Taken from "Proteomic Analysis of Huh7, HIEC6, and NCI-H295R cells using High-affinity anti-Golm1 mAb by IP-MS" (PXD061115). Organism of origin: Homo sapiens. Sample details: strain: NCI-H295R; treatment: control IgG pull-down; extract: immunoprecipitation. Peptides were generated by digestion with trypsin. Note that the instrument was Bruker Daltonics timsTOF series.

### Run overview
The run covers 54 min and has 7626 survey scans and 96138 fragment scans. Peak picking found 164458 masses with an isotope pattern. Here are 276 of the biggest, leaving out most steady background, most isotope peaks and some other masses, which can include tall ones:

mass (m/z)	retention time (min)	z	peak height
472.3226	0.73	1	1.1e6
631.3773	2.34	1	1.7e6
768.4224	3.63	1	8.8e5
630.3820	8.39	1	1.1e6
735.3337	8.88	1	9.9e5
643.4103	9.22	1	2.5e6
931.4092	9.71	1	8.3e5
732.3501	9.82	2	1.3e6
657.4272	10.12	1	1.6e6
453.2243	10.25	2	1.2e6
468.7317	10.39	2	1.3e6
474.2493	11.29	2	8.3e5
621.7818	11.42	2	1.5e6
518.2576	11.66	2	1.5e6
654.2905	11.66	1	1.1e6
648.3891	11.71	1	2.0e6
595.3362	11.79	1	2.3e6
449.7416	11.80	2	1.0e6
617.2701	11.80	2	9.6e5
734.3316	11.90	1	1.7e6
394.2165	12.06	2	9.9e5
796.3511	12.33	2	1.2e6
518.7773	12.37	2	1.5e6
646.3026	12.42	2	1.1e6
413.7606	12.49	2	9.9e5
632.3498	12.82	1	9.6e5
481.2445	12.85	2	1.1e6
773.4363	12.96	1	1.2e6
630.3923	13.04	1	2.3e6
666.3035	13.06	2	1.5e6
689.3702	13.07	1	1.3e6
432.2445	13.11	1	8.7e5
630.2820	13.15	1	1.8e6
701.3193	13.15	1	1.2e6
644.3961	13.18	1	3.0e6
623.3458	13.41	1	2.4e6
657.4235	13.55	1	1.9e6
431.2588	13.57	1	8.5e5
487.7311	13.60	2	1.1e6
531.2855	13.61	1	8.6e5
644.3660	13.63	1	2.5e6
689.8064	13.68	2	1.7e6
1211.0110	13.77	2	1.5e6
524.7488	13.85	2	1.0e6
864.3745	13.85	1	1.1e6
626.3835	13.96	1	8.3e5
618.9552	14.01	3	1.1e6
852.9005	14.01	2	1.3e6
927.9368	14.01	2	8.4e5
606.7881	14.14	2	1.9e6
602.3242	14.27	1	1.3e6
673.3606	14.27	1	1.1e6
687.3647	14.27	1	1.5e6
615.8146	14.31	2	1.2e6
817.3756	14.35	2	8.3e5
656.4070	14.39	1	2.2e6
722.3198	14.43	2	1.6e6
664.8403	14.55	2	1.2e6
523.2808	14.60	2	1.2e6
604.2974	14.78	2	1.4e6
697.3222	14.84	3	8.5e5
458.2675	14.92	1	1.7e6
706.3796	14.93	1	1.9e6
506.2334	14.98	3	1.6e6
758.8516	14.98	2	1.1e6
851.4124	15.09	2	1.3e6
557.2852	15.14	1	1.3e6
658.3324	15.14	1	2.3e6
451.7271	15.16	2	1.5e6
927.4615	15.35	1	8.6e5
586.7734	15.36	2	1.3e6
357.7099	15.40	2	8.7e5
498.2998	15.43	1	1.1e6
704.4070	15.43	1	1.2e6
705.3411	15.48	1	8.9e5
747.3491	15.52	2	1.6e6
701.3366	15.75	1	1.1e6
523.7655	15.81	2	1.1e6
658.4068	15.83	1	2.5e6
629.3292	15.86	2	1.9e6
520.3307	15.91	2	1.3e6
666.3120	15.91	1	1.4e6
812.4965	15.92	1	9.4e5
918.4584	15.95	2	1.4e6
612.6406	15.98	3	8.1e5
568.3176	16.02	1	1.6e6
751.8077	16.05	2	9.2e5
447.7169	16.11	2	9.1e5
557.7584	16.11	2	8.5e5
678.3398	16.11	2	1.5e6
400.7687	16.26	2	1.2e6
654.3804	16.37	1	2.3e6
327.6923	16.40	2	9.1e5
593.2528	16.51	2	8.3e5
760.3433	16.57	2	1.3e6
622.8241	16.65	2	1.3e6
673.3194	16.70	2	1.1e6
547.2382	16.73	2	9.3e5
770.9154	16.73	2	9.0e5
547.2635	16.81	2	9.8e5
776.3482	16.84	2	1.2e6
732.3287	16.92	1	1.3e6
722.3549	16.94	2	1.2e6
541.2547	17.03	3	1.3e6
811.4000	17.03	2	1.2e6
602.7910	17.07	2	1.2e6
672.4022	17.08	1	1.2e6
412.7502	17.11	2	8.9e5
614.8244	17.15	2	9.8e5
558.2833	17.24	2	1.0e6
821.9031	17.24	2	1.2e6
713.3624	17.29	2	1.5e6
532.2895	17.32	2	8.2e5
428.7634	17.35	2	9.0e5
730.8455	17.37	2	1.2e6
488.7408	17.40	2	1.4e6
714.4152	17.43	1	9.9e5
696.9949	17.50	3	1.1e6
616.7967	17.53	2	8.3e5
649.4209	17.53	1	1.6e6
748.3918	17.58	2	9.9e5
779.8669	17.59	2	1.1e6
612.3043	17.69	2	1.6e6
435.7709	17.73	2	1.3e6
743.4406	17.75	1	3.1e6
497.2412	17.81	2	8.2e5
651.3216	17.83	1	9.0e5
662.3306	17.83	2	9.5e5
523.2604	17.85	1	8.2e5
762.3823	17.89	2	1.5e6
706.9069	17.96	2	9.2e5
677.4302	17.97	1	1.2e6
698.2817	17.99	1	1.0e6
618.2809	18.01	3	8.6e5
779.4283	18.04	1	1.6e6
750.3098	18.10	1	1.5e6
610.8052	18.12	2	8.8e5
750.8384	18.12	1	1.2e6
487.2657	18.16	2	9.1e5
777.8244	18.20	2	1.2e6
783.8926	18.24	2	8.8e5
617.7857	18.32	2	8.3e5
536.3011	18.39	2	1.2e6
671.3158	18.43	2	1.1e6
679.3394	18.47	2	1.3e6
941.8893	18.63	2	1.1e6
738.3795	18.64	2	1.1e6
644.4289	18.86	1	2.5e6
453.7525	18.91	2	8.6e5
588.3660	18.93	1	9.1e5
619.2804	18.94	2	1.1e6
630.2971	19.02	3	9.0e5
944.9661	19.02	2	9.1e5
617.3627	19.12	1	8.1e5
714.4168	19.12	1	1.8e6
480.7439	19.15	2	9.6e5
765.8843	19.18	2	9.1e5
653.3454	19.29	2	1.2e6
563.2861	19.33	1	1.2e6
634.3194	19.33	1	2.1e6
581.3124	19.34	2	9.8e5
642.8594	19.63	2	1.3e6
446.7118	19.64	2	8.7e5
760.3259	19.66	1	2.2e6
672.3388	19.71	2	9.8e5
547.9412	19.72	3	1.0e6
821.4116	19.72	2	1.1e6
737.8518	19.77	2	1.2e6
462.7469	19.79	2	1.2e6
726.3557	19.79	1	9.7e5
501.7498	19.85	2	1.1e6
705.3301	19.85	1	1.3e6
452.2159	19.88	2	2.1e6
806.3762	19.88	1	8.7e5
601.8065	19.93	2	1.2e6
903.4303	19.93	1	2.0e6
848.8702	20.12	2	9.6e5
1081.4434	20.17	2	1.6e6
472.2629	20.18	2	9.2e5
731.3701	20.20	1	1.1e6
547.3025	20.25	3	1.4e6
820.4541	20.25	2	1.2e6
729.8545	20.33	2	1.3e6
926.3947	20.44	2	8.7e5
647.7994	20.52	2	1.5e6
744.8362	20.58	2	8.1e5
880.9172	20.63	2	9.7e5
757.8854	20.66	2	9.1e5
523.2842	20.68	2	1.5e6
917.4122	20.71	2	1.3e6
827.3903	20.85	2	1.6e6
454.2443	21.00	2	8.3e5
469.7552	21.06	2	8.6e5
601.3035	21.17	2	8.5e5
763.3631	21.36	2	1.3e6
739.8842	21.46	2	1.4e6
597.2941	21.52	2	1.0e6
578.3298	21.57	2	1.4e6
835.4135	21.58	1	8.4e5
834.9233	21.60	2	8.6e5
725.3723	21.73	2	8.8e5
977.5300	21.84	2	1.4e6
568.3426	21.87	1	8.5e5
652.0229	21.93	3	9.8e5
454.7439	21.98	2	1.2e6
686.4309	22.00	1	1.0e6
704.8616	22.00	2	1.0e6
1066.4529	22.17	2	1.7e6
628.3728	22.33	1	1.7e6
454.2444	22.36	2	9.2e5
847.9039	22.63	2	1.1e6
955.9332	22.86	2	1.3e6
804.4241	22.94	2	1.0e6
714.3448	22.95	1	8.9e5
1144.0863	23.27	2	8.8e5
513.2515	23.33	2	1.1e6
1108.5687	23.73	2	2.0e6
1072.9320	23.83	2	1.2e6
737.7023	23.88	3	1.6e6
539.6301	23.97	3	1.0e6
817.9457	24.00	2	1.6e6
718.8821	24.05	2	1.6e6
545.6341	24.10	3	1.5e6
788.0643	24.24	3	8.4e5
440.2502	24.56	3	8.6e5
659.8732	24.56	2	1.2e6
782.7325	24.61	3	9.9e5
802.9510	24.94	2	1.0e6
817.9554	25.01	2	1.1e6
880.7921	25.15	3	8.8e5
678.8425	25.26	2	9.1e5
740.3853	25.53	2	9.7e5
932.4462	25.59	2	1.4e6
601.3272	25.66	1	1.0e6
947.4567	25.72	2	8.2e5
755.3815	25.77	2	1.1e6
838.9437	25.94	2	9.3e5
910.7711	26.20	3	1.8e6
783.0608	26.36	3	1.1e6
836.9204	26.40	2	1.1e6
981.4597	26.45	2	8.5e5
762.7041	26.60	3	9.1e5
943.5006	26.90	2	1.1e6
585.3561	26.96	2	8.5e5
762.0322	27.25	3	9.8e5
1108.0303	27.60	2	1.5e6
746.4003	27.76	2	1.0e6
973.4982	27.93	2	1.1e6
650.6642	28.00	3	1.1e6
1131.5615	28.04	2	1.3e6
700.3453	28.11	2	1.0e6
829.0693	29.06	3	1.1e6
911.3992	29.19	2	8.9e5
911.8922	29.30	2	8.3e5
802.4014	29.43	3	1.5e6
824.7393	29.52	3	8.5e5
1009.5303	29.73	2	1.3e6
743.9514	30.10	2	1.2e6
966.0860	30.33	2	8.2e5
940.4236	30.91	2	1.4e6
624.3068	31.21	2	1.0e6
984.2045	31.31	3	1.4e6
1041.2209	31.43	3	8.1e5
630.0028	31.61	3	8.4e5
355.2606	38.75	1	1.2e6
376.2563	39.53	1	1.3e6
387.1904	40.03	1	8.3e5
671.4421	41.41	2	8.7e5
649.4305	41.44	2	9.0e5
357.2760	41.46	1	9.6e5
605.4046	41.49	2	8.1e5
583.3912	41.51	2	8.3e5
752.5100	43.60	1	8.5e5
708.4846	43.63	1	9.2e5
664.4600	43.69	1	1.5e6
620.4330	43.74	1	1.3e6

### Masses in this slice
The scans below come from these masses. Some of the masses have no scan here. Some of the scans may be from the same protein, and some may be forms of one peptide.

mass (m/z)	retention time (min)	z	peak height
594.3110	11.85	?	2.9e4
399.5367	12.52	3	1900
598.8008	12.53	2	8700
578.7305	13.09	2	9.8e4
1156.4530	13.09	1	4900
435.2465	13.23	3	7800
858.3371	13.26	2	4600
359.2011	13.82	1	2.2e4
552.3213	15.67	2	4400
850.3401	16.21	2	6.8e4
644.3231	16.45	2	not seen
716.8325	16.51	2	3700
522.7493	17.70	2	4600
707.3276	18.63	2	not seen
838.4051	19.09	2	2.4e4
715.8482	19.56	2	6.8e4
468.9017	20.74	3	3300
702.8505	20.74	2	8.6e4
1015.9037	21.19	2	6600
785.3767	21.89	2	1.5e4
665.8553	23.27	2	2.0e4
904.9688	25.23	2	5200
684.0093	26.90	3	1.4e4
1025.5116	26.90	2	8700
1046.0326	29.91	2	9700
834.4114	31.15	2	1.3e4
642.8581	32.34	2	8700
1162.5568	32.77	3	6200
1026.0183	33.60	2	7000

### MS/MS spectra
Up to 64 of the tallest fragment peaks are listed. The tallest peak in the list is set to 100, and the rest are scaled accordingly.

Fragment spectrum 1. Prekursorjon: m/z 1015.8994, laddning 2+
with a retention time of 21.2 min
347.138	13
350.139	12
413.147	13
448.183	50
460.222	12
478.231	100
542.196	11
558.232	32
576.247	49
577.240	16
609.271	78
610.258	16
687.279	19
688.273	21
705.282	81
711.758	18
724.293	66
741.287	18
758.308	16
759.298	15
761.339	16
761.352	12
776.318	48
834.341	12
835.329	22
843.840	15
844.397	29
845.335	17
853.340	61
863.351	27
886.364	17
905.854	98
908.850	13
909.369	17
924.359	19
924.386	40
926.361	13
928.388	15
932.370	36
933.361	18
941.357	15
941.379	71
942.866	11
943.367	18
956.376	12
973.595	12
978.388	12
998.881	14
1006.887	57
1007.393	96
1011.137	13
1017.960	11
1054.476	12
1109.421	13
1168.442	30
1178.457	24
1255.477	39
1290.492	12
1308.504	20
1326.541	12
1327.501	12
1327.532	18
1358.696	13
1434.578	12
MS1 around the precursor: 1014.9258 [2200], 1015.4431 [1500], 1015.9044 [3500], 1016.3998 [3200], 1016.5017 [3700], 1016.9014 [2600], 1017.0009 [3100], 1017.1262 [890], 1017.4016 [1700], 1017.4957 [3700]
Peak identities:
350.139  y3 +EAM
478.231  y4 +K
609.271  y5 +M
724.293  y6 +D
853.340  y7 +E
924.386  y8 +A
1168.442  y10 +DE
1255.477  y11 +S
347.138  b3 +SQM
448.183  b4 +T
576.247  b5 +Q
705.282  b6 +E
776.318  b7 +A
863.351  b8 +S
978.388  b9 +D
1178.457  b11 +EA
905.854  b16^2+
941.379  b17^2+ +A
460.222  y4-H2O
835.329  y7-H2O
1308.504  y12-H2O
558.232  b5-H2O
687.279  b6-H2O
758.308  b7-H2O
759.298  b7-NH3
845.335  b8-H2O
1290.492  b12-NH3
932.370  b17-H2O^2+
1006.887  precursor-H2O^2+
1007.393  precursor-NH3^2+
Peptide call: SQMTQEASDEAEDMKEAM
Confidence: secure

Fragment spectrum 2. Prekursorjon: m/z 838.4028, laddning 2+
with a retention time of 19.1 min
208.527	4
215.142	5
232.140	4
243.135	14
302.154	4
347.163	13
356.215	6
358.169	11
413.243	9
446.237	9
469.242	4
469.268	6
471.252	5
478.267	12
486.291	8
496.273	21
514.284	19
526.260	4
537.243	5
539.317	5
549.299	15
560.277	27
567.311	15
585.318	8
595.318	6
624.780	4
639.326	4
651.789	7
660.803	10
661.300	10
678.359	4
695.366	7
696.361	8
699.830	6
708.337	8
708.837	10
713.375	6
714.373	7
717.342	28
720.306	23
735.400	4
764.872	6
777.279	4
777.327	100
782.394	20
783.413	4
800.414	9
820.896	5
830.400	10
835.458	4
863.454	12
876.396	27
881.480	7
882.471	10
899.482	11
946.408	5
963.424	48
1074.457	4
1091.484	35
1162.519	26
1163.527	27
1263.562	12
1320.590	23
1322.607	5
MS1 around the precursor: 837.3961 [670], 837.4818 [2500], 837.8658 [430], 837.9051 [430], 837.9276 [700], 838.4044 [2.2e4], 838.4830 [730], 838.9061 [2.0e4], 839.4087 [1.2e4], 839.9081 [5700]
Peak identities:
232.140  y2 +GR
347.163  y3 +D
446.237  y4 +V
560.277  y5 +N
720.306  y6 +C[Carbamidomethyl]
777.327  y7 +G
876.396  y8 +V
963.424  y9 +S
1091.484  y10 +Q
1162.519  y11 +A
1263.562  y12 +T
1320.590  y13 +G
660.803  y13^2+
717.342  y14^2+ +L
243.135  b2 +EI
356.215  b3 +L
413.243  b4 +G
514.284  b5 +T
585.318  b6 +A
713.375  b7 +Q
800.414  b8 +S
899.482  b9 +V
946.408  y9-NH3
1074.457  y10-NH3
537.243  y10-H2O^2+
651.789  y13-H2O^2+
708.337  y14-H2O^2+
708.837  y14-NH3^2+
764.872  y15-H2O^2+
496.273  b5-H2O
567.311  b6-H2O
695.366  b7-H2O
696.361  b7-NH3
782.394  b8-H2O
881.480  b9-H2O
215.142  a2
486.291  a5
358.169  internal-GTAQ
661.300  y13^2+ isotope
1163.527  y11 isotope
Peptide call: EILGTAQSVGC[Carbamidomethyl]NVDGR
Confidence: secure

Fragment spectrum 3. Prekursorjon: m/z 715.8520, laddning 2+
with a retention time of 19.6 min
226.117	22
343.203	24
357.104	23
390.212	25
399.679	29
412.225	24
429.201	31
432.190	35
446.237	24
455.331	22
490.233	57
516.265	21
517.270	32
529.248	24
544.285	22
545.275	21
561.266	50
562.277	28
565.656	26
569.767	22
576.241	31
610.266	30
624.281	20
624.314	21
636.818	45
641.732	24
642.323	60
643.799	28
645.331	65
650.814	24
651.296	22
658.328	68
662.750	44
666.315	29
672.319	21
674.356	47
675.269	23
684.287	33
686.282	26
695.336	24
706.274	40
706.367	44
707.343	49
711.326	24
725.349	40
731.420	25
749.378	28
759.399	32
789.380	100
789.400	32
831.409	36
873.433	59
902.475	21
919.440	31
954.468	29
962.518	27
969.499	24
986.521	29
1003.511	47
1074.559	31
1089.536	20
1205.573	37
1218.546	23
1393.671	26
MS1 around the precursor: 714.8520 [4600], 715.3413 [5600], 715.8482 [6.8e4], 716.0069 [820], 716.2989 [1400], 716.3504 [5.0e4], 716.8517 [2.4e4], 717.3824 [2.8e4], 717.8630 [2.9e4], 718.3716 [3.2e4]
Peak identities:
490.233  y4
561.266  y5 +A
674.356  y6 +I
789.380  y7 +D
902.475  y8 +L
1003.511  y9 +T
1074.559  y10 +A
1205.573  y11 +M
226.117  b2 +PQ
529.248  b5 +MAT
642.323  b6 +L
658.328  y12-H2O^2+
624.314  b6-H2O
707.343  precursor-NH3^2+
432.190  internal-QMAT
Peptide call: PQMATLDIASNNR
Confidence: secure

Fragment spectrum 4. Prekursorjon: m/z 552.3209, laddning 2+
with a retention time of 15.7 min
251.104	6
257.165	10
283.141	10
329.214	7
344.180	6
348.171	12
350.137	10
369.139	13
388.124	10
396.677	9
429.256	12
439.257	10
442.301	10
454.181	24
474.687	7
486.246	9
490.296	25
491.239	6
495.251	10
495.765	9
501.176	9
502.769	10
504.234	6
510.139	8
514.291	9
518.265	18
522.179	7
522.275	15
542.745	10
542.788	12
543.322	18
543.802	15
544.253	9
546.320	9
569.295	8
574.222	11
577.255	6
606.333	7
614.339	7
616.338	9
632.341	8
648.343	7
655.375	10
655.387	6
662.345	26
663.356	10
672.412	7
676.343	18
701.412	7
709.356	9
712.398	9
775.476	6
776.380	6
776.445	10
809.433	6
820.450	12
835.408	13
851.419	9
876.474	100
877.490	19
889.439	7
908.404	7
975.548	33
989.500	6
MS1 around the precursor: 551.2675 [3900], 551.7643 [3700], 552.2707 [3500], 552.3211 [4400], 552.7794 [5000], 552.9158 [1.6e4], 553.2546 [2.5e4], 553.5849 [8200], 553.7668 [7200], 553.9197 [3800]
Peak identities:
490.296  y4
662.345  y6 +GD
876.474  y8 +TL
975.548  y9 +V
329.214  b3 +KVT
442.301  b4 +L
614.339  b6 +GD
543.322  precursor-H2O^2+
543.802  precursor-NH3^2+
Peptide call: KVTLGDTLTR
Confidence: secure

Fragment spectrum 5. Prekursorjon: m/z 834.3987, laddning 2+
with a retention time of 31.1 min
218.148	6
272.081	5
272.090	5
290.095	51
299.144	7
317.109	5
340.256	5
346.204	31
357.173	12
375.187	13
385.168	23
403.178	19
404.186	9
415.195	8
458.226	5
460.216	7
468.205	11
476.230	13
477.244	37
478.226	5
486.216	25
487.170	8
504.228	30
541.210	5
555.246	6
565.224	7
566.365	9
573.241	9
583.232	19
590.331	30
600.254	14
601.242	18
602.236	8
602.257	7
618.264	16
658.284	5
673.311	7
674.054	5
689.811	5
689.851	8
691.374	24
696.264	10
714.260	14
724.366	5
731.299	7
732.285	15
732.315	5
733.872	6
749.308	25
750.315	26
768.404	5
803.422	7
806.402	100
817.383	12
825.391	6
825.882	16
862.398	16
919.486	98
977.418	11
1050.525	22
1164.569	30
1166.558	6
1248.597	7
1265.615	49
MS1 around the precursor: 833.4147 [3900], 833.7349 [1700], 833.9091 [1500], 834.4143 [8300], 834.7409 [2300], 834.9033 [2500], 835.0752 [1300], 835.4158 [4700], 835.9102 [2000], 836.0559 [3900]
Peak identities:
218.148  y2 +AK
346.204  y3 +Q
477.244  y4 +M
590.331  y5 +L
691.374  y6 +T
806.402  y7 +D
919.486  y8 +L
1050.525  y9 +M
1164.569  y10 +N
1265.615  y11 +T
689.851  y12^2+ +I
290.095  b3 +SDS
403.178  b4 +I
504.228  b5 +T
618.264  b6 +N
749.308  b7 +M
862.398  b8 +L
977.418  b9 +D
460.216  y4-NH3
1248.597  y11-NH3
724.366  y13-H2O^2+
272.090  b3-H2O
385.168  b4-H2O
486.216  b5-H2O
600.254  b6-H2O
601.242  b6-NH3
731.299  b7-H2O
732.285  b7-NH3
375.187  a4
476.230  a5
825.391  precursor-H2O^2+
825.882  precursor-NH3^2+
Peptide call: SDSITNMLDTLMQAK
Confidence: secure

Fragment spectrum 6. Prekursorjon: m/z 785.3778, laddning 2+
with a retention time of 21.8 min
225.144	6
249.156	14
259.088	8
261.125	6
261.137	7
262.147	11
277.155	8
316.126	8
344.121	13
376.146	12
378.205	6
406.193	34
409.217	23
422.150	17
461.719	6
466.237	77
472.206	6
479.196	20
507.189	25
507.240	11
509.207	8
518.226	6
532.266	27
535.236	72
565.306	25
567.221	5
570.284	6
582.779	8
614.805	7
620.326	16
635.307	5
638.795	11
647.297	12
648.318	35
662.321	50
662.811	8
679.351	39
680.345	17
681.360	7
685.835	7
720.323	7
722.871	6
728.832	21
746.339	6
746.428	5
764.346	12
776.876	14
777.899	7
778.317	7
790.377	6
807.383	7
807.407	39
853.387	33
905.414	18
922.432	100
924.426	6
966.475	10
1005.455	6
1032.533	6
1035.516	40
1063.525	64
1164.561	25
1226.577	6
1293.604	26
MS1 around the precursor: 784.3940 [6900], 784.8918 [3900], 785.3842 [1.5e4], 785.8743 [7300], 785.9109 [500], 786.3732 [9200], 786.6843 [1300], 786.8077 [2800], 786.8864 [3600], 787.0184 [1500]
Peak identities:
262.147  y2 +SR
409.217  y3 +F
466.237  y4 +G
565.306  y5 +V
679.351  y6 +N
807.407  y7 +Q
922.432  y8 +D
461.719  y8^2+
1035.516  y9 +I
1164.561  y10 +E
582.779  y10^2+
1293.604  y11 +E
647.297  y11^2+
728.832  y12^2+ +Y
277.155  b2 +LY
406.193  b3 +E
535.236  b4 +E
648.318  b5 +I
1005.455  b8 +DQN
662.321  y6-NH3
790.377  y7-NH3
905.414  y8-NH3
638.795  y11-NH3^2+
720.323  y12-NH3^2+
249.156  a2
378.205  a3
507.240  a4
620.326  a5
422.150  internal-YEE
Peptide call: LYEEIDQNVGFSR
Confidence: secure

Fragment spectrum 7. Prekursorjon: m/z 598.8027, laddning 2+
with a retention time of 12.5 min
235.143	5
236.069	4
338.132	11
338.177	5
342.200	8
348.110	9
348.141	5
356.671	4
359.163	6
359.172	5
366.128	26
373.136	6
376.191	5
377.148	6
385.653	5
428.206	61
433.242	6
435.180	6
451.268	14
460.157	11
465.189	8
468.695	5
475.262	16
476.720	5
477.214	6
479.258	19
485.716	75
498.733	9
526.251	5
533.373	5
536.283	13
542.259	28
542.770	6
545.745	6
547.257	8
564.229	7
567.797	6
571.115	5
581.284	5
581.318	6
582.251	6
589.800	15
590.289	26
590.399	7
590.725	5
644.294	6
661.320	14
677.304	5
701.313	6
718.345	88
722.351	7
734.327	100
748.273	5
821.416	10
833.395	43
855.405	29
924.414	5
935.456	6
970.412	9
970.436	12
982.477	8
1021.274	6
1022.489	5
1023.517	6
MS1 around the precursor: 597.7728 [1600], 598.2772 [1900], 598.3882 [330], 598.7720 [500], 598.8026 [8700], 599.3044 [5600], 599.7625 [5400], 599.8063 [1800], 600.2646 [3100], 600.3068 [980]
Peak identities:
376.191  y3 +NSR
475.262  y4 +V
590.289  y5 +D
661.320  y6 +A
718.345  y7 +G
855.405  y8 +H
428.206  y8^2+
970.436  y9 +D
485.716  y9^2+
542.259  y10^2+ +L
342.200  b3 +LLD
479.258  b4 +H
536.283  b5 +G
722.351  b7 +AD
821.416  b8 +V
935.456  b9 +N
1022.489  b10 +S
359.172  y3-NH3
644.294  y6-NH3
701.313  y7-NH3
476.720  y9-H2O^2+
477.214  y9-NH3^2+
451.268  a4
589.800  precursor-H2O^2+
Peptide call: LLDHGADVNSR
Confidence: secure

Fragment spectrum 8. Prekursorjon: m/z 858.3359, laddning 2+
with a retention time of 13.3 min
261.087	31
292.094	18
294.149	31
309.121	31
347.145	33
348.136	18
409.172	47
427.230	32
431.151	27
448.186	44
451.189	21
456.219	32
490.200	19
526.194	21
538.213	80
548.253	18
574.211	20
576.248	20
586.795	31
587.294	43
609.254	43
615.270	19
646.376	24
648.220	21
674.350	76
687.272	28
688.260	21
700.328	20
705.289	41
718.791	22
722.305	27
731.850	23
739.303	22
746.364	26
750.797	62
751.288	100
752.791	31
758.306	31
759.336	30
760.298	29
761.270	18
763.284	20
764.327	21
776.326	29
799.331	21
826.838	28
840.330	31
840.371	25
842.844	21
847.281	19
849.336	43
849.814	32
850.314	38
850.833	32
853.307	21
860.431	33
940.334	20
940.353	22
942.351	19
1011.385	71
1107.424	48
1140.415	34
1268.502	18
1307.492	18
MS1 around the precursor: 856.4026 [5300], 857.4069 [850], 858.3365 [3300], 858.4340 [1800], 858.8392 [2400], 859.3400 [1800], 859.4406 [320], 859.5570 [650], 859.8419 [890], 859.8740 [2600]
Against scan 1, the neutral mass is about 315.13 Da lighter. Recurring here: scan 1's b3, b4, b5, b6 and b7. Shifted by that mass: scan 1's y5 to 294.149 (y2 here), y6 to 409.172 (y3 here), y7 to 538.213 (y4 here), y8 to 609.254 (y5 here), y10 to 853.307 (y7 here).
Peak identities:
294.149  y2 +M[Oxidation]K
409.172  y3 +D
538.213  y4 +E
609.254  y5 +A
853.307  y7 +DE
940.353  y8 +S
1011.385  y9 +A
1140.415  y10 +E
1268.502  y11 +Q
750.797  y13^2+ +MT
347.145  b3 +SQM
448.186  b4 +T
576.248  b5 +Q
705.289  b6 +E
776.326  b7 +A
1107.424  b10 +SDE
1307.492  b12 +AE
718.791  y13-CH4SO^2+
687.272  b6-H2O
688.260  b6-NH3
758.306  b7-H2O
548.253  a5
849.336  precursor-H2O^2+
849.814  precursor-NH3^2+
490.200  internal-MTQE
850.314  precursor-NH3^2+ isotope
Peptide call: SQMTQEASDEAEDM[Oxidation]K
Confidence: secure

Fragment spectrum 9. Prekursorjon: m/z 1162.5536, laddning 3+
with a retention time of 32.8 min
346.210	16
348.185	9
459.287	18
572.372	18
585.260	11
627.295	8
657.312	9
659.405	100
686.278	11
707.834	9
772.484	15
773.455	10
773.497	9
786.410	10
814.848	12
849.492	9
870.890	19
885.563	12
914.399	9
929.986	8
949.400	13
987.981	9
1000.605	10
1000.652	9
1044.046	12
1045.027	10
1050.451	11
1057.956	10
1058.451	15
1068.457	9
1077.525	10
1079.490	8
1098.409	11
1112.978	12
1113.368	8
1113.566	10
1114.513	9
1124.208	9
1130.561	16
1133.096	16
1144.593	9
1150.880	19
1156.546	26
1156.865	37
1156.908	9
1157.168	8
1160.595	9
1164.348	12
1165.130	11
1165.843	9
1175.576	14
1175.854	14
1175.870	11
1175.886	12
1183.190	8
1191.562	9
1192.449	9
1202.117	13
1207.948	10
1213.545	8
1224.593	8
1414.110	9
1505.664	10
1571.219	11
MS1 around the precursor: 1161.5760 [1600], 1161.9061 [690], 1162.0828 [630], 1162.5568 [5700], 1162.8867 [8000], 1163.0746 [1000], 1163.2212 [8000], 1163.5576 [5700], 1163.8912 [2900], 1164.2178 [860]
Peak identities:
346.210  y3 +QAK
459.287  y4 +L
572.372  y5 +L
659.405  y6 +S
772.484  y7 +L
885.563  y8 +L
1000.605  y9 +D
786.410  y14^2+
929.986  y17^2+ +ISS
1044.046  y19^2+ +LD
1124.208  y31^3+
870.890  b16^2+
914.399  b17^2+ +S
1057.956  b20^2+ +SEA
1414.110  b26^2+
1175.576  y21-NH3^2+
707.834  b14-H3PO4^2+
949.400  b18-NH3^2+
1505.664  b28-NH3^2+
1156.546  precursor-H2O^3+
1156.865  precursor-NH3^3+
1058.451  b20^2+ isotope
Peptide call: DRLSDSTTGADS[Phospho]LLDISSEADQQDLLSLLQAK
Confidence: outside chance
Alternatives: DRLSDS[Phospho]TTGADSLLDISSEADQQDLLSLLQAK, outside chance; DRLS[Phospho]DSTTGADSLLDISSEADQQDLLSLLQAK, outside chance
The peaks do not settle the modification site.

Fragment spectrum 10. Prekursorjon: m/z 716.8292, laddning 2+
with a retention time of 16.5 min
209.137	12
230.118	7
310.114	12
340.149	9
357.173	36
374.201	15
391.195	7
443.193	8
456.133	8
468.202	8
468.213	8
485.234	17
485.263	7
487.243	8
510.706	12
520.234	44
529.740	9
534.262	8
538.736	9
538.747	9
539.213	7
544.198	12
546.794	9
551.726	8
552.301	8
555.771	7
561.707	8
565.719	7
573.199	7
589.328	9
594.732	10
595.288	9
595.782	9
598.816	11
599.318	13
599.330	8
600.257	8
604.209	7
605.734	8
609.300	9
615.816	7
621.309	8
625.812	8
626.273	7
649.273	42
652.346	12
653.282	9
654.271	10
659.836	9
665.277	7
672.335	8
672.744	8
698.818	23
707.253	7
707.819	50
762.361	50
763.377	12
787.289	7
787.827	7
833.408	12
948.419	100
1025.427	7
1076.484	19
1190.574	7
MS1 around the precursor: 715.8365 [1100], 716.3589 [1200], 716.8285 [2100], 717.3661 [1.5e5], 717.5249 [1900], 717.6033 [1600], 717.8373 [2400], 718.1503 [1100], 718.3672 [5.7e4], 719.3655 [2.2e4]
Peak identities:
391.195  y3 +SER
520.234  y4 +E
649.273  y5 +E
762.361  y6 +L
833.408  y7 +A
948.419  y8 +N[Deamidated]
1076.484  y9 +Q
538.747  y9^2+
595.288  y10^2+ +L
357.173  b3 +QDL
485.234  b4 +Q
600.257  b5 +N[Deamidated]
529.740  y9-H2O^2+
340.149  b3-NH3
468.213  b4-NH3
653.282  b6-H2O
654.271  b6-NH3
1025.427  b9-NH3
707.819  precursor-H2O^2+
Peptide call: QDLQN[Deamidated]ALEESER
Confidence: secure

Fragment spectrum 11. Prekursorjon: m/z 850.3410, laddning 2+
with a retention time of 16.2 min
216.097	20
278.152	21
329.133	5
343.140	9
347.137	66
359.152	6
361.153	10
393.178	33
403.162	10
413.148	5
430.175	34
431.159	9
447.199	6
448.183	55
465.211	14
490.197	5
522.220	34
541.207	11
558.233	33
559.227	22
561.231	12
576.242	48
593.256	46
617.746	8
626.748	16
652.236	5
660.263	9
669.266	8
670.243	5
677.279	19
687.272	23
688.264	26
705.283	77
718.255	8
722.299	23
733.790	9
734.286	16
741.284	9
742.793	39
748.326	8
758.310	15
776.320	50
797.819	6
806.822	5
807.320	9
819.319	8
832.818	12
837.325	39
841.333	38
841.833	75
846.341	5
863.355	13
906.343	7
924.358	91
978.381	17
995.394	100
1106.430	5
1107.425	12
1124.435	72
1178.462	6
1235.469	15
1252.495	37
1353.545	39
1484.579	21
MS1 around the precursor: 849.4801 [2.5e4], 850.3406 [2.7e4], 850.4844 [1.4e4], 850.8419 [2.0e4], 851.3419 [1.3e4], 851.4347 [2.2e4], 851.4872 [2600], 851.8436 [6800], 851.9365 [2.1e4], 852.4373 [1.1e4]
Compared with scan 8, this peptide measures about 15.99 Da lighter. Recurring here: scan 8's b3, b4, b5, b6, b7 and b10. Shifted by that mass: scan 8's y2 to 278.152, y3 to 393.178, y4 to 522.220, y5 to 593.256, y7 to 837.325.
Peak identities:
278.152  y2 +MK
393.178  y3 +D
522.220  y4 +E
593.256  y5 +A
722.299  y6 +E
837.325  y7 +D
924.358  y8 +S
995.394  y9 +A
1124.435  y10 +E
1252.495  y11 +Q
626.748  y11^2+
1353.545  y12 +T
677.279  y12^2+
1484.579  y13 +M
742.793  y13^2+
806.822  y14^2+ +Q
216.097  b2 +SQ
347.137  b3 +M
448.183  b4 +T
576.242  b5 +Q
705.283  b6 +E
776.320  b7 +A
863.355  b8 +S
978.381  b9 +D
1107.425  b10 +E
1178.462  b11 +A
819.319  y7-H2O
906.343  y8-H2O
1106.430  y10-H2O
1235.469  y11-NH3
617.746  y11-H2O^2+
733.790  y13-H2O^2+
734.286  y13-NH3^2+
797.819  y14-H2O^2+
430.175  b4-H2O
431.159  b4-NH3
558.233  b5-H2O
687.272  b6-H2O
758.310  b7-H2O
748.326  a7
841.333  precursor-H2O^2+
841.833  precursor-NH3^2+
343.140  internal-QMT-H2O
359.152  internal-TQE
361.153  internal-QMT
490.197  internal-MTQE
807.320  y14^2+ isotope
Peptide call: SQMTQEASDEAEDMK
Confidence: secure

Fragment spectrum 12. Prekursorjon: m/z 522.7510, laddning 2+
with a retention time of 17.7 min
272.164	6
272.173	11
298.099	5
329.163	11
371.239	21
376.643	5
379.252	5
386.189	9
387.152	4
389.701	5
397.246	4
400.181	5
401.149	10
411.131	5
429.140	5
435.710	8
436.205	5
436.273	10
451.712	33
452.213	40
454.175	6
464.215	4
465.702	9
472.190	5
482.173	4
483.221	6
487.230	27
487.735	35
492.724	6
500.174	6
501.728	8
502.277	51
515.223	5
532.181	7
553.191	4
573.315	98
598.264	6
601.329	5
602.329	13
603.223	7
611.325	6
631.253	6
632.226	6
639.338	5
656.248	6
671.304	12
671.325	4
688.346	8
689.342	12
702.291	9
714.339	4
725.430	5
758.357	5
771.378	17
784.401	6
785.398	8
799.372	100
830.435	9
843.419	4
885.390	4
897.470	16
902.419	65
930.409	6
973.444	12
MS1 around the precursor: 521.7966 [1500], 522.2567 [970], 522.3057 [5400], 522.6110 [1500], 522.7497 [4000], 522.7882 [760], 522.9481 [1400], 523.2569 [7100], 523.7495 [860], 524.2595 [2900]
Peak identities:
272.173  y2 +PR
371.239  y3 +V
502.277  y4 +M
573.315  y5 +A
688.346  y6 +D
771.378  y7 +T[Dehydrated]
386.189  y7^2+
902.419  y8 +M
451.712  y8^2+
973.444  y9 +A
487.230  y9^2+
472.190  b5
885.390  y8-NH3
454.175  b5-H2O
656.248  b7-H2O
401.149  internal-AMT[Dehydrated]D
Peptide call: AAMT[Dehydrated]DAMVPR
Confidence: favoured
Alternatives: AAMTD[Dehydrated]AMVPR, outside chance
The peaks do not settle the modification site.

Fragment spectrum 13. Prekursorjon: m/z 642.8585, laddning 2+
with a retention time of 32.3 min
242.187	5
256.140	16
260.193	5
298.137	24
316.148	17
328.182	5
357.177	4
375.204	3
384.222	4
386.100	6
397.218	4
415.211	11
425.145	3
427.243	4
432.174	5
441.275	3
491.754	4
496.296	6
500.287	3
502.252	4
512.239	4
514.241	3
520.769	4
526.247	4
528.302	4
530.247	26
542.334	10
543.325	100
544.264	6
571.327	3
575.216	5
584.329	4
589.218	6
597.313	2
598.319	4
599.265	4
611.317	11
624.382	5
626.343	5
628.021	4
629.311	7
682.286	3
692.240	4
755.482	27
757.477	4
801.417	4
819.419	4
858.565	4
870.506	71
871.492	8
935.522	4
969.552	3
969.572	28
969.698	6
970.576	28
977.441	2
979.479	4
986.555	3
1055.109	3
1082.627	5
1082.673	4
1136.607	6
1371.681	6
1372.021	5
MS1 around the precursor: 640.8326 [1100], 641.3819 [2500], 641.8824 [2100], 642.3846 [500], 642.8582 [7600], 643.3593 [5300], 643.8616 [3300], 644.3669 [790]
Peak identities:
260.193  y2 +LK
543.325  y4 +PW
755.482  y6 +LV
870.506  y7 +D
969.572  y8 +V
1082.673  y9 +L
316.148  b3 +DSL
415.211  b4 +V
530.247  b5 +D
242.187  y2-H2O
427.243  y7-NH3^2+
298.137  b3-H2O
512.239  b5-H2O
502.252  a5
970.576  y8 isotope
Peptide call: DSLVDLVPWLK
Confidence: secure

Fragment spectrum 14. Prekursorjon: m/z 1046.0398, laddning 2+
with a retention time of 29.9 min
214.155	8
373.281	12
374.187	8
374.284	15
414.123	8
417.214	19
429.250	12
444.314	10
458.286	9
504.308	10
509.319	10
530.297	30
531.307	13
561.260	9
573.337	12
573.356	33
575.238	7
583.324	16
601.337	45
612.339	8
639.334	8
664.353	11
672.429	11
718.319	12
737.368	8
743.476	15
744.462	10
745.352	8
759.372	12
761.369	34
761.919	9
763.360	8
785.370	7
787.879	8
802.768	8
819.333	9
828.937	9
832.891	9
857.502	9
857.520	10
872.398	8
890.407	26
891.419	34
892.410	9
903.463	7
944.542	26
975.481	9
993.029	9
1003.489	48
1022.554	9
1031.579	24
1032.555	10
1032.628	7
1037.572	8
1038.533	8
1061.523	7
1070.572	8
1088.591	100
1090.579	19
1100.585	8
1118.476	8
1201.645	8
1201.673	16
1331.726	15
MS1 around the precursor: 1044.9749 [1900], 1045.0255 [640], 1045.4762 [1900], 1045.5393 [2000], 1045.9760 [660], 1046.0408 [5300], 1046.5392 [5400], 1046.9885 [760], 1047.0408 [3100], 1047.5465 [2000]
Peak identities:
373.281  y3 +LIK
444.314  y4 +A
573.356  y5 +E
672.429  y6 +V
743.476  y7 +A
857.502  y8 +N
944.542  y9 +S
1031.579  y10 +S
1088.591  y11 +G
1201.673  y12 +I
903.463  y17^2+
417.214  b4
530.297  b5 +L
601.337  b6 +A
761.369  b7 +C[Carbamidomethyl]
890.407  b8 +E
1003.489  b9 +I
1070.572  y11-H2O
737.368  y14-NH3^2+
828.937  y16-H2O^2+
583.324  b6-H2O
872.398  b8-H2O
573.337  a6
429.250  internal-ALML
Peptide call: TALMLAC[Carbamidomethyl]EIGSSNAVEALIK
Confidence: secure

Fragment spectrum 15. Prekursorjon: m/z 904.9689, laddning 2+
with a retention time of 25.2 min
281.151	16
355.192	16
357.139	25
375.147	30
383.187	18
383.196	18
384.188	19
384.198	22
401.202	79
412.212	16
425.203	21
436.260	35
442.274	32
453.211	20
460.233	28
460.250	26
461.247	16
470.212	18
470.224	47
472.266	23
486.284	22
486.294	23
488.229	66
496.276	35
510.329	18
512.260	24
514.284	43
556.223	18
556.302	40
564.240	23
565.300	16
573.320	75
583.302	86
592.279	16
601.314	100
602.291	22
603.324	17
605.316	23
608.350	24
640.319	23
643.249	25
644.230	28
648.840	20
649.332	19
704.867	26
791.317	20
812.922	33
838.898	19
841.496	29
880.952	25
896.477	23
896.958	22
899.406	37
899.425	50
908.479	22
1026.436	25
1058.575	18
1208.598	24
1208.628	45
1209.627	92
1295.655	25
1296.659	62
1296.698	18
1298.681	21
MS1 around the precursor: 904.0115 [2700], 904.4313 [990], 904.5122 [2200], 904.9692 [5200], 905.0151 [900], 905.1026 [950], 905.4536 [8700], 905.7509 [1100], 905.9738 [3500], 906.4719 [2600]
Peak identities:
608.350  y6
899.425  y8 +MC[Carbamidomethyl]
556.302  y10^2+ +LV
1208.628  y11 +P
1295.655  y12 +S
704.867  y13^2+ +L
401.202  b4
514.284  b5 +L
601.314  b6 +S
383.196  b4-H2O
496.276  b5-H2O
583.302  b6-H2O
486.294  a5
573.320  a6
896.477  precursor-NH3^2+
Peptide call: GETLLSPLVMC[Carbamidomethyl]GPHGLK
Confidence: probable

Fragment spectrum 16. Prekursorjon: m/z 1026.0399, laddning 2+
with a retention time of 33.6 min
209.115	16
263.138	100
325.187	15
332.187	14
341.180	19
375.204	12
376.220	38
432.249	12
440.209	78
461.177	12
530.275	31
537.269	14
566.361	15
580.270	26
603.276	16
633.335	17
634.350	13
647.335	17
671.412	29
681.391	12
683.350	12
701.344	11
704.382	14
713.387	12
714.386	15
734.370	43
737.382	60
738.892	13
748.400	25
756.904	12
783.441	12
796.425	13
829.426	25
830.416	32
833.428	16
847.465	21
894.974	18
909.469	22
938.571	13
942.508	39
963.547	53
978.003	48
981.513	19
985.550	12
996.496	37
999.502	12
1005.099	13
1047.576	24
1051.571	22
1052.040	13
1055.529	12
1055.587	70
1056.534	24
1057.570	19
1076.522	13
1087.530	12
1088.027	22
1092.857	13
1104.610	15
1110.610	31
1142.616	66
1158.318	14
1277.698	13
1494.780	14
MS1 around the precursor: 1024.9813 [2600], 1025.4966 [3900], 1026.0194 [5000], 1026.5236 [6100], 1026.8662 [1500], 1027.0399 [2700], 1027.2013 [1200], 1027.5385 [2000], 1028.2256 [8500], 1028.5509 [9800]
Peak identities:
263.138  y2 +PF
376.220  y3 +L
909.469  y8
996.496  y9 +S
375.204  b3 +FLN
829.426  b8
942.508  b9 +L
1055.587  b10 +I
1142.616  b11 +S
683.350  b7-H2O
1494.780  b15-H2O
325.187  internal-LNP
647.335  internal-PSVSYL
Peptide call: FLNPAGTQLISPSVSYLPF
Confidence: probable

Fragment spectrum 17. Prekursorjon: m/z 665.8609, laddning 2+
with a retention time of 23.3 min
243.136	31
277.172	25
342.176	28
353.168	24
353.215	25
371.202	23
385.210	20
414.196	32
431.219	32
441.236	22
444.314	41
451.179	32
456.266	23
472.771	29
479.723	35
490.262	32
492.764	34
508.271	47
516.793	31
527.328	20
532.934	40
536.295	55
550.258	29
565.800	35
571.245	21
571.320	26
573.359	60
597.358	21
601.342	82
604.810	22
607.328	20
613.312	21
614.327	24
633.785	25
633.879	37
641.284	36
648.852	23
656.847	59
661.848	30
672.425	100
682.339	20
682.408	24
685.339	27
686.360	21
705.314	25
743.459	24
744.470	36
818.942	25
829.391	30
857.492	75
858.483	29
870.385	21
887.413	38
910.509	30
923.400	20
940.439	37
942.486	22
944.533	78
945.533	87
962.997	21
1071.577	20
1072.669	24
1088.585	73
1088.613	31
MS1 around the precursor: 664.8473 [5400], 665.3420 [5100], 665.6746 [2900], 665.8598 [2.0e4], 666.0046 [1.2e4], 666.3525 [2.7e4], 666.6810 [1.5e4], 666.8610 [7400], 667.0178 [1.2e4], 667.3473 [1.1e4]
Against scan 14, the neutral mass is about 760.36 Da lighter. Recurring here: that scan's y4, y5, y6, y7, y8, y9 and y11. Moved by the same mass: that scan's b9 to 243.136 (b2 here).
Peak identities:
444.314  y4
573.359  y5 +E
672.425  y6 +V
743.459  y7 +A
857.492  y8 +N
944.533  y9 +S
472.771  y9^2+
1088.585  y11 +GS
601.342  y12^2+ +I
243.136  b2 +EI
887.413  b9
1071.577  y11-NH3
641.284  b7-H2O
870.385  b9-NH3
940.439  b10-H2O
656.847  precursor-H2O^2+
414.196  internal-NAVE
945.533  y9 isotope
Peptide call: EIGSSNAVEALIK
Confidence: secure

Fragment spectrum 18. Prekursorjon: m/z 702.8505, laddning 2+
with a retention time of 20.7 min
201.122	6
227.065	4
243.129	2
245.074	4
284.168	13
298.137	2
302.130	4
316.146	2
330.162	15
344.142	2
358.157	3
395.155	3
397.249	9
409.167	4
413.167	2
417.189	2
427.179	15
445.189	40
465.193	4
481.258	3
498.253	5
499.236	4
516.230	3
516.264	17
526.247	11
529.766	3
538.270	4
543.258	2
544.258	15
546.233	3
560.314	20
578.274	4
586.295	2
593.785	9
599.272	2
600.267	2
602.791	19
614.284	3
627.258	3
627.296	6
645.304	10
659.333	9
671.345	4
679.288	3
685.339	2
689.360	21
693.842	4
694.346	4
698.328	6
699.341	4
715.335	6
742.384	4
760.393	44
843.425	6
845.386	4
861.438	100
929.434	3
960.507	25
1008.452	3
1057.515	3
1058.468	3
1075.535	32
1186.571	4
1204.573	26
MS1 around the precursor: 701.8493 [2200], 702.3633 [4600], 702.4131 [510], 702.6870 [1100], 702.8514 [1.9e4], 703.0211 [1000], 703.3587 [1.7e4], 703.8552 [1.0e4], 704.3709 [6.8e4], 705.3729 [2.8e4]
Peak identities:
284.168  y2 +HK
397.249  y3 +I
560.314  y4 +Y
689.360  y5 +E
760.393  y6 +A
861.438  y7 +T
960.507  y8 +V
1075.535  y9 +D
538.270  y9^2+
1204.573  y10 +E
602.791  y10^2+
659.333  y11^2+ +L
201.122  b2 +SL
330.162  b3 +E
445.189  b4 +D
544.258  b5 +V
645.304  b6 +T
845.386  b8 +AE
1008.452  b9 +Y
671.345  y5-H2O
742.384  y6-H2O
843.425  y7-H2O
1057.515  y9-H2O
1186.571  y10-H2O
593.785  y10-H2O^2+
427.179  b4-H2O
526.247  b5-H2O
627.296  b6-H2O
698.328  b7-H2O
516.264  a5
693.842  precursor-H2O^2+
227.065  internal-ED-H2O
245.074  internal-ED
298.137  internal-DVT-H2O
302.130  internal-TAE
316.146  internal-DVT
344.142  internal-EDV
358.157  internal-LED
465.193  internal-TAEY
694.346  precursor-H2O^2+ isotope
Peptide call: SLEDVTAEYIHK
Confidence: secure

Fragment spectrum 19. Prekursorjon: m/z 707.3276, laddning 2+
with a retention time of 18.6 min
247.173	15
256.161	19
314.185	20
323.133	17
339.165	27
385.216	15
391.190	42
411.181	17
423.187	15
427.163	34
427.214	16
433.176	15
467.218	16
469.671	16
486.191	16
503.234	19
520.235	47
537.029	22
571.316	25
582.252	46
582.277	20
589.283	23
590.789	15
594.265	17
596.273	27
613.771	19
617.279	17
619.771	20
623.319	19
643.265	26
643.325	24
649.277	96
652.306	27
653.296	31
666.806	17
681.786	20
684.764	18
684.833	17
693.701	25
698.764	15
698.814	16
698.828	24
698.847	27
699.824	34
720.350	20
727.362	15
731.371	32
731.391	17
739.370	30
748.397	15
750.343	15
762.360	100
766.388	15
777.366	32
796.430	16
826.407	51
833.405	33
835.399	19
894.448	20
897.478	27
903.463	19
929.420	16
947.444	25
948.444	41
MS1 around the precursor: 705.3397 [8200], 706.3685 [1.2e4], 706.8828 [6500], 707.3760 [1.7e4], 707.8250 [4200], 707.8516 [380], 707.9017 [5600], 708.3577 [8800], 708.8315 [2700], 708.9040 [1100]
Against scan 10, this peptide measures about 19.00 Da lighter. Recurring here: that scan's y3, y4, y5, y6 and y7.
Peak identities:
391.190  y3 +SER
520.235  y4 +E
649.277  y5 +E
762.360  y6 +L
833.405  y7 +A
947.444  y8 +N
339.165  b3 +QD[Dehydrated]L
467.218  b4 +Q
652.306  b6 +NA
894.448  b8 +LE
929.420  y8-H2O
698.814  precursor-NH3^2+
Peptide call: QD[Dehydrated]LQNALEESER
Confidence: probable

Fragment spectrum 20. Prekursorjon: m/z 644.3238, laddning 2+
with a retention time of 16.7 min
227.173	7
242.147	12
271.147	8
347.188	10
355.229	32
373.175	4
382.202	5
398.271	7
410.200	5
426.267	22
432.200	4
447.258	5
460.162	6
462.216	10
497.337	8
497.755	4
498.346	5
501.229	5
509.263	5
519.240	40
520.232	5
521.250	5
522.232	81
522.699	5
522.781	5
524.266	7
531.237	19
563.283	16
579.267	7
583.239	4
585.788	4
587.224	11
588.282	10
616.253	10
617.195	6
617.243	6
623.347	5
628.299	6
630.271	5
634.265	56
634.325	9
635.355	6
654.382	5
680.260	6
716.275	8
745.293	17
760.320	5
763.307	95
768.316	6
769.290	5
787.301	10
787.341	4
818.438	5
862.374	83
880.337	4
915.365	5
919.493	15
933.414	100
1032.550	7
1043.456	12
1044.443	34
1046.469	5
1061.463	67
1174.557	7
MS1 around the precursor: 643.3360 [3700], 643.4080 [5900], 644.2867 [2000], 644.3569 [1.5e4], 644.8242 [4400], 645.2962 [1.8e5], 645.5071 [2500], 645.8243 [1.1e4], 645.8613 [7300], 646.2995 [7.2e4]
Peak identities:
347.188  y3 +AEK
462.216  y4 +D
519.240  y5 +G
634.265  y6 +N[Deamidated]
763.307  y7 +E
862.374  y8 +V
933.414  y9 +A
1061.463  y10 +Q
531.237  y10^2+
1174.557  y11 +L
227.173  b2 +LL
355.229  b3 +Q
426.267  b4 +A
654.382  b6 +VE
501.229  y5-H2O
616.253  y6-H2O
617.243  y6-NH3
745.293  y7-H2O
1043.456  y10-H2O
1044.443  y10-NH3
522.232  y10-H2O^2+
579.267  y11-NH3^2+
398.271  a4
242.147  internal-LQ
Peptide call: LLQAVEN[Deamidated]GDAEK
Confidence: secure

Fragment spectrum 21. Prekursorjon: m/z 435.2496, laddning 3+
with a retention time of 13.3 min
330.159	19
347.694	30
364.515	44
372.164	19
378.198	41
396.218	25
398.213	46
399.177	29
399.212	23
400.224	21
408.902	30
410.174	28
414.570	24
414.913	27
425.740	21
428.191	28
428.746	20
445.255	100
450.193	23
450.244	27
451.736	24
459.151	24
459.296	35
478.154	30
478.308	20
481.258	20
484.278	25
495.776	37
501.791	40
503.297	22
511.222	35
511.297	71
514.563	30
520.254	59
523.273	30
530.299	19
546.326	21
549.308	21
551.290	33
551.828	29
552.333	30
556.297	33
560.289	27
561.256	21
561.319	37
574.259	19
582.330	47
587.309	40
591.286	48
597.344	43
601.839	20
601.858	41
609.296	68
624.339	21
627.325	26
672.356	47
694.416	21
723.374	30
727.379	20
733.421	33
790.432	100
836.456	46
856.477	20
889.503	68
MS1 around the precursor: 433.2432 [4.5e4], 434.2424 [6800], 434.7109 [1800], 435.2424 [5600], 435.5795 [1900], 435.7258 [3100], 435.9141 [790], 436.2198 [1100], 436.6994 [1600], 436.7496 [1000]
Peak identities:
459.296  y4
733.421  y6 +HH
790.432  y7 +G
889.503  y8 +V
445.255  y8^2+
501.791  y9^2+ +I
601.858  y11^2+ +TV
Peptide call: TTVIVGHHQLAK
Confidence: secure

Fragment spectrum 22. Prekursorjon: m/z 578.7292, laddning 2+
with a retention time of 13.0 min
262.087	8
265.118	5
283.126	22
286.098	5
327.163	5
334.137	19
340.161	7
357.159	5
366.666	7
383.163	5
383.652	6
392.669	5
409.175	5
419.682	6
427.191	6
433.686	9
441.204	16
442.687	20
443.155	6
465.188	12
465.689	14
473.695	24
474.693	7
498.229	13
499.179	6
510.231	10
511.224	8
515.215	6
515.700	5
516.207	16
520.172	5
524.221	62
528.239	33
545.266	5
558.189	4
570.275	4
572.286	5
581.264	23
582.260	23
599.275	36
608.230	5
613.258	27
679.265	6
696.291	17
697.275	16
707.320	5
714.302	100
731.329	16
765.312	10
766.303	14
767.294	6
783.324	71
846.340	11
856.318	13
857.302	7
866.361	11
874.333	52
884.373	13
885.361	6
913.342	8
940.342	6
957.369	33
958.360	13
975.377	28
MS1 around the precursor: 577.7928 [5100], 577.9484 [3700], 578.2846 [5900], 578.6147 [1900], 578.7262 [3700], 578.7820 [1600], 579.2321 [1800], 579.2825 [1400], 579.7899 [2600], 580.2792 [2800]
Peak identities:
283.126  y2 +TY
443.155  y3 +C[Carbamidomethyl]
558.189  y4 +D
958.360  y8
327.163  b3 +TPQ
441.204  b4 +N
528.239  b5 +S
599.275  b6 +A
714.302  b7 +D
874.333  b8 +C[Carbamidomethyl]
975.377  b9 +T
265.118  y2-H2O
940.342  y8-H2O
510.231  b5-H2O
581.264  b6-H2O
582.260  b6-NH3
696.291  b7-H2O
697.275  b7-NH3
856.318  b8-H2O
857.302  b8-NH3
957.369  b9-H2O
846.340  a8
262.087  internal-C[Carbamidomethyl]T
340.161  internal-PQN
427.191  internal-PQNS
498.229  internal-PQNSA
613.258  internal-PQNSAD
Peptide call: TPQNSADC[Carbamidomethyl]TY
Confidence: probable

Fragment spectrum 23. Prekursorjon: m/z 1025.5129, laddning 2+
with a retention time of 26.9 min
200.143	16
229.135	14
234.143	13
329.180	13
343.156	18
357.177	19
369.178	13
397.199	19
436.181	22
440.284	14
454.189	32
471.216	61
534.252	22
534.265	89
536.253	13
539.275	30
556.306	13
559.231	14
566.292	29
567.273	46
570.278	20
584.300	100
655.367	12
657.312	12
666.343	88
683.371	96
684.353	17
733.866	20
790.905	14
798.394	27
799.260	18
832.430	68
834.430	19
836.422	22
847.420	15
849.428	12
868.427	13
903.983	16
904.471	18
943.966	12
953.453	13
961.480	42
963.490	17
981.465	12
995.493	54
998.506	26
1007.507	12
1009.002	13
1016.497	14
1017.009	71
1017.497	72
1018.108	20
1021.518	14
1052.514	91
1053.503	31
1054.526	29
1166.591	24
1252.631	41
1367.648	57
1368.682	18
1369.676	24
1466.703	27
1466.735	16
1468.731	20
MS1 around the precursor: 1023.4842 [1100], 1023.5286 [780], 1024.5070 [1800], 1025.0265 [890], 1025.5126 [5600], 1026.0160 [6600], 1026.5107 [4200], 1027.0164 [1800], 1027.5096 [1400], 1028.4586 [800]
Peak identities:
234.143  y2 +SK
534.265  y4 +HY
832.430  y7 +NAL
995.493  y8 +Y
1052.514  y9 +G
1252.631  y11 +SL
1367.648  y12 +D
1466.735  y13 +V
733.866  y13^2+
847.420  y15^2+ +NL
903.983  y16^2+ +L
961.480  y17^2+ +D
357.177  b4
471.216  b5 +N
584.300  b6 +L
683.371  b7 +V
798.394  b8 +D
998.506  b10 +SL
454.189  b5-NH3
566.292  b6-H2O
567.273  b6-NH3
666.343  b7-NH3
943.966  b18-NH3^2+
329.180  a4
556.306  a6
1016.497  precursor-H2O^2+
1017.009  precursor-NH3^2+
440.284  internal-LNLV
Peptide call: GADLNLVDSLGYNALHYSK
Confidence: secure

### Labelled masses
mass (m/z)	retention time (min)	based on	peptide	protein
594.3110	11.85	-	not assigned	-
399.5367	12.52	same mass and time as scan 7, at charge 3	LLDHGADVNSR	RAI14
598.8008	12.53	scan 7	LLDHGADVNSR	RAI14
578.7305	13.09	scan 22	TPQNSADC[Carbamidomethyl]TY	-
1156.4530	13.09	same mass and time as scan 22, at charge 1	TPQNSADC[Carbamidomethyl]TY	-
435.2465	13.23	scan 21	TTVIVGHHQLAK	CYP17A1
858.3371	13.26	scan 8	SQMTQEASDEAEDM[Oxidation]K	RAI14
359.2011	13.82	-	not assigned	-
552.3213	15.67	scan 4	KVTLGDTLTR	ACIN1
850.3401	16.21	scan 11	SQMTQEASDEAEDMK	RAI14
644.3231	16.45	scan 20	LLQAVEN[Deamidated]GDAEK	RAI14
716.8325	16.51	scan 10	QDLQN[Deamidated]ALEESER	RAI14
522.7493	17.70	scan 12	AAMT[Dehydrated]DAMVPR (site uncertain)	RAI14
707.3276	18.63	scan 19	QD[Dehydrated]LQNALEESER	RAI14
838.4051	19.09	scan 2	EILGTAQSVGC[Carbamidomethyl]NVDGR	RPL12
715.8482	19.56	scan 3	PQMATLDIASNNR	CYP17A1
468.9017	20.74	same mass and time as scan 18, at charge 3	SLEDVTAEYIHK	RAI14
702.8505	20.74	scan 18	SLEDVTAEYIHK	RAI14
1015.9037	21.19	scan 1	SQMTQEASDEAEDMKEAM	RAI14
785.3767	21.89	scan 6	LYEEIDQNVGFSR	CYP17A1
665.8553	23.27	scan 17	EIGSSNAVEALIK	RAI14
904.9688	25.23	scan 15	GETLLSPLVMC[Carbamidomethyl]GPHGLK	TJP1
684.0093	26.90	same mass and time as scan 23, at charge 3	GADLNLVDSLGYNALHYSK	RAI14
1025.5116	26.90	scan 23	GADLNLVDSLGYNALHYSK	RAI14
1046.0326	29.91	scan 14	TALMLAC[Carbamidomethyl]EIGSSNAVEALIK	RAI14
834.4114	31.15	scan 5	SDSITNMLDTLMQAK	CYP17A1
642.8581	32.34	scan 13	DSLVDLVPWLK	CYP17A1
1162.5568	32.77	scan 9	DRLSDSTTGADS[Phospho]LLDISSEADQQDLLSLLQAK (only a guess)	RAI14, if the peptide is right
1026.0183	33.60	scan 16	FLNPAGTQLISPSVSYLPF	CYP17A1

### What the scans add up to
- Scans 1, 7, 8, 10, 11, 12, 14, 17, 18, 19, 20 and 23: 10 peptides of Ankycorbin (RAI14, Q9P0K7). These scans cover residues 23-34, 171-181, 187-206, 208-226, 537-548, 617-634, 667-678 and 777-786 of its 980 residues. Scan 9 may belong here too.
- Scans 3, 5, 6, 13, 16 and 21: 6 peptides of Steroid 17-alpha-hydroxylase/17,20 lyase (CYP17A1, P05093). These scans cover residues 72-83, 97-109, 212-222, 256-270, 328-340 and 417-435 of its 508 residues.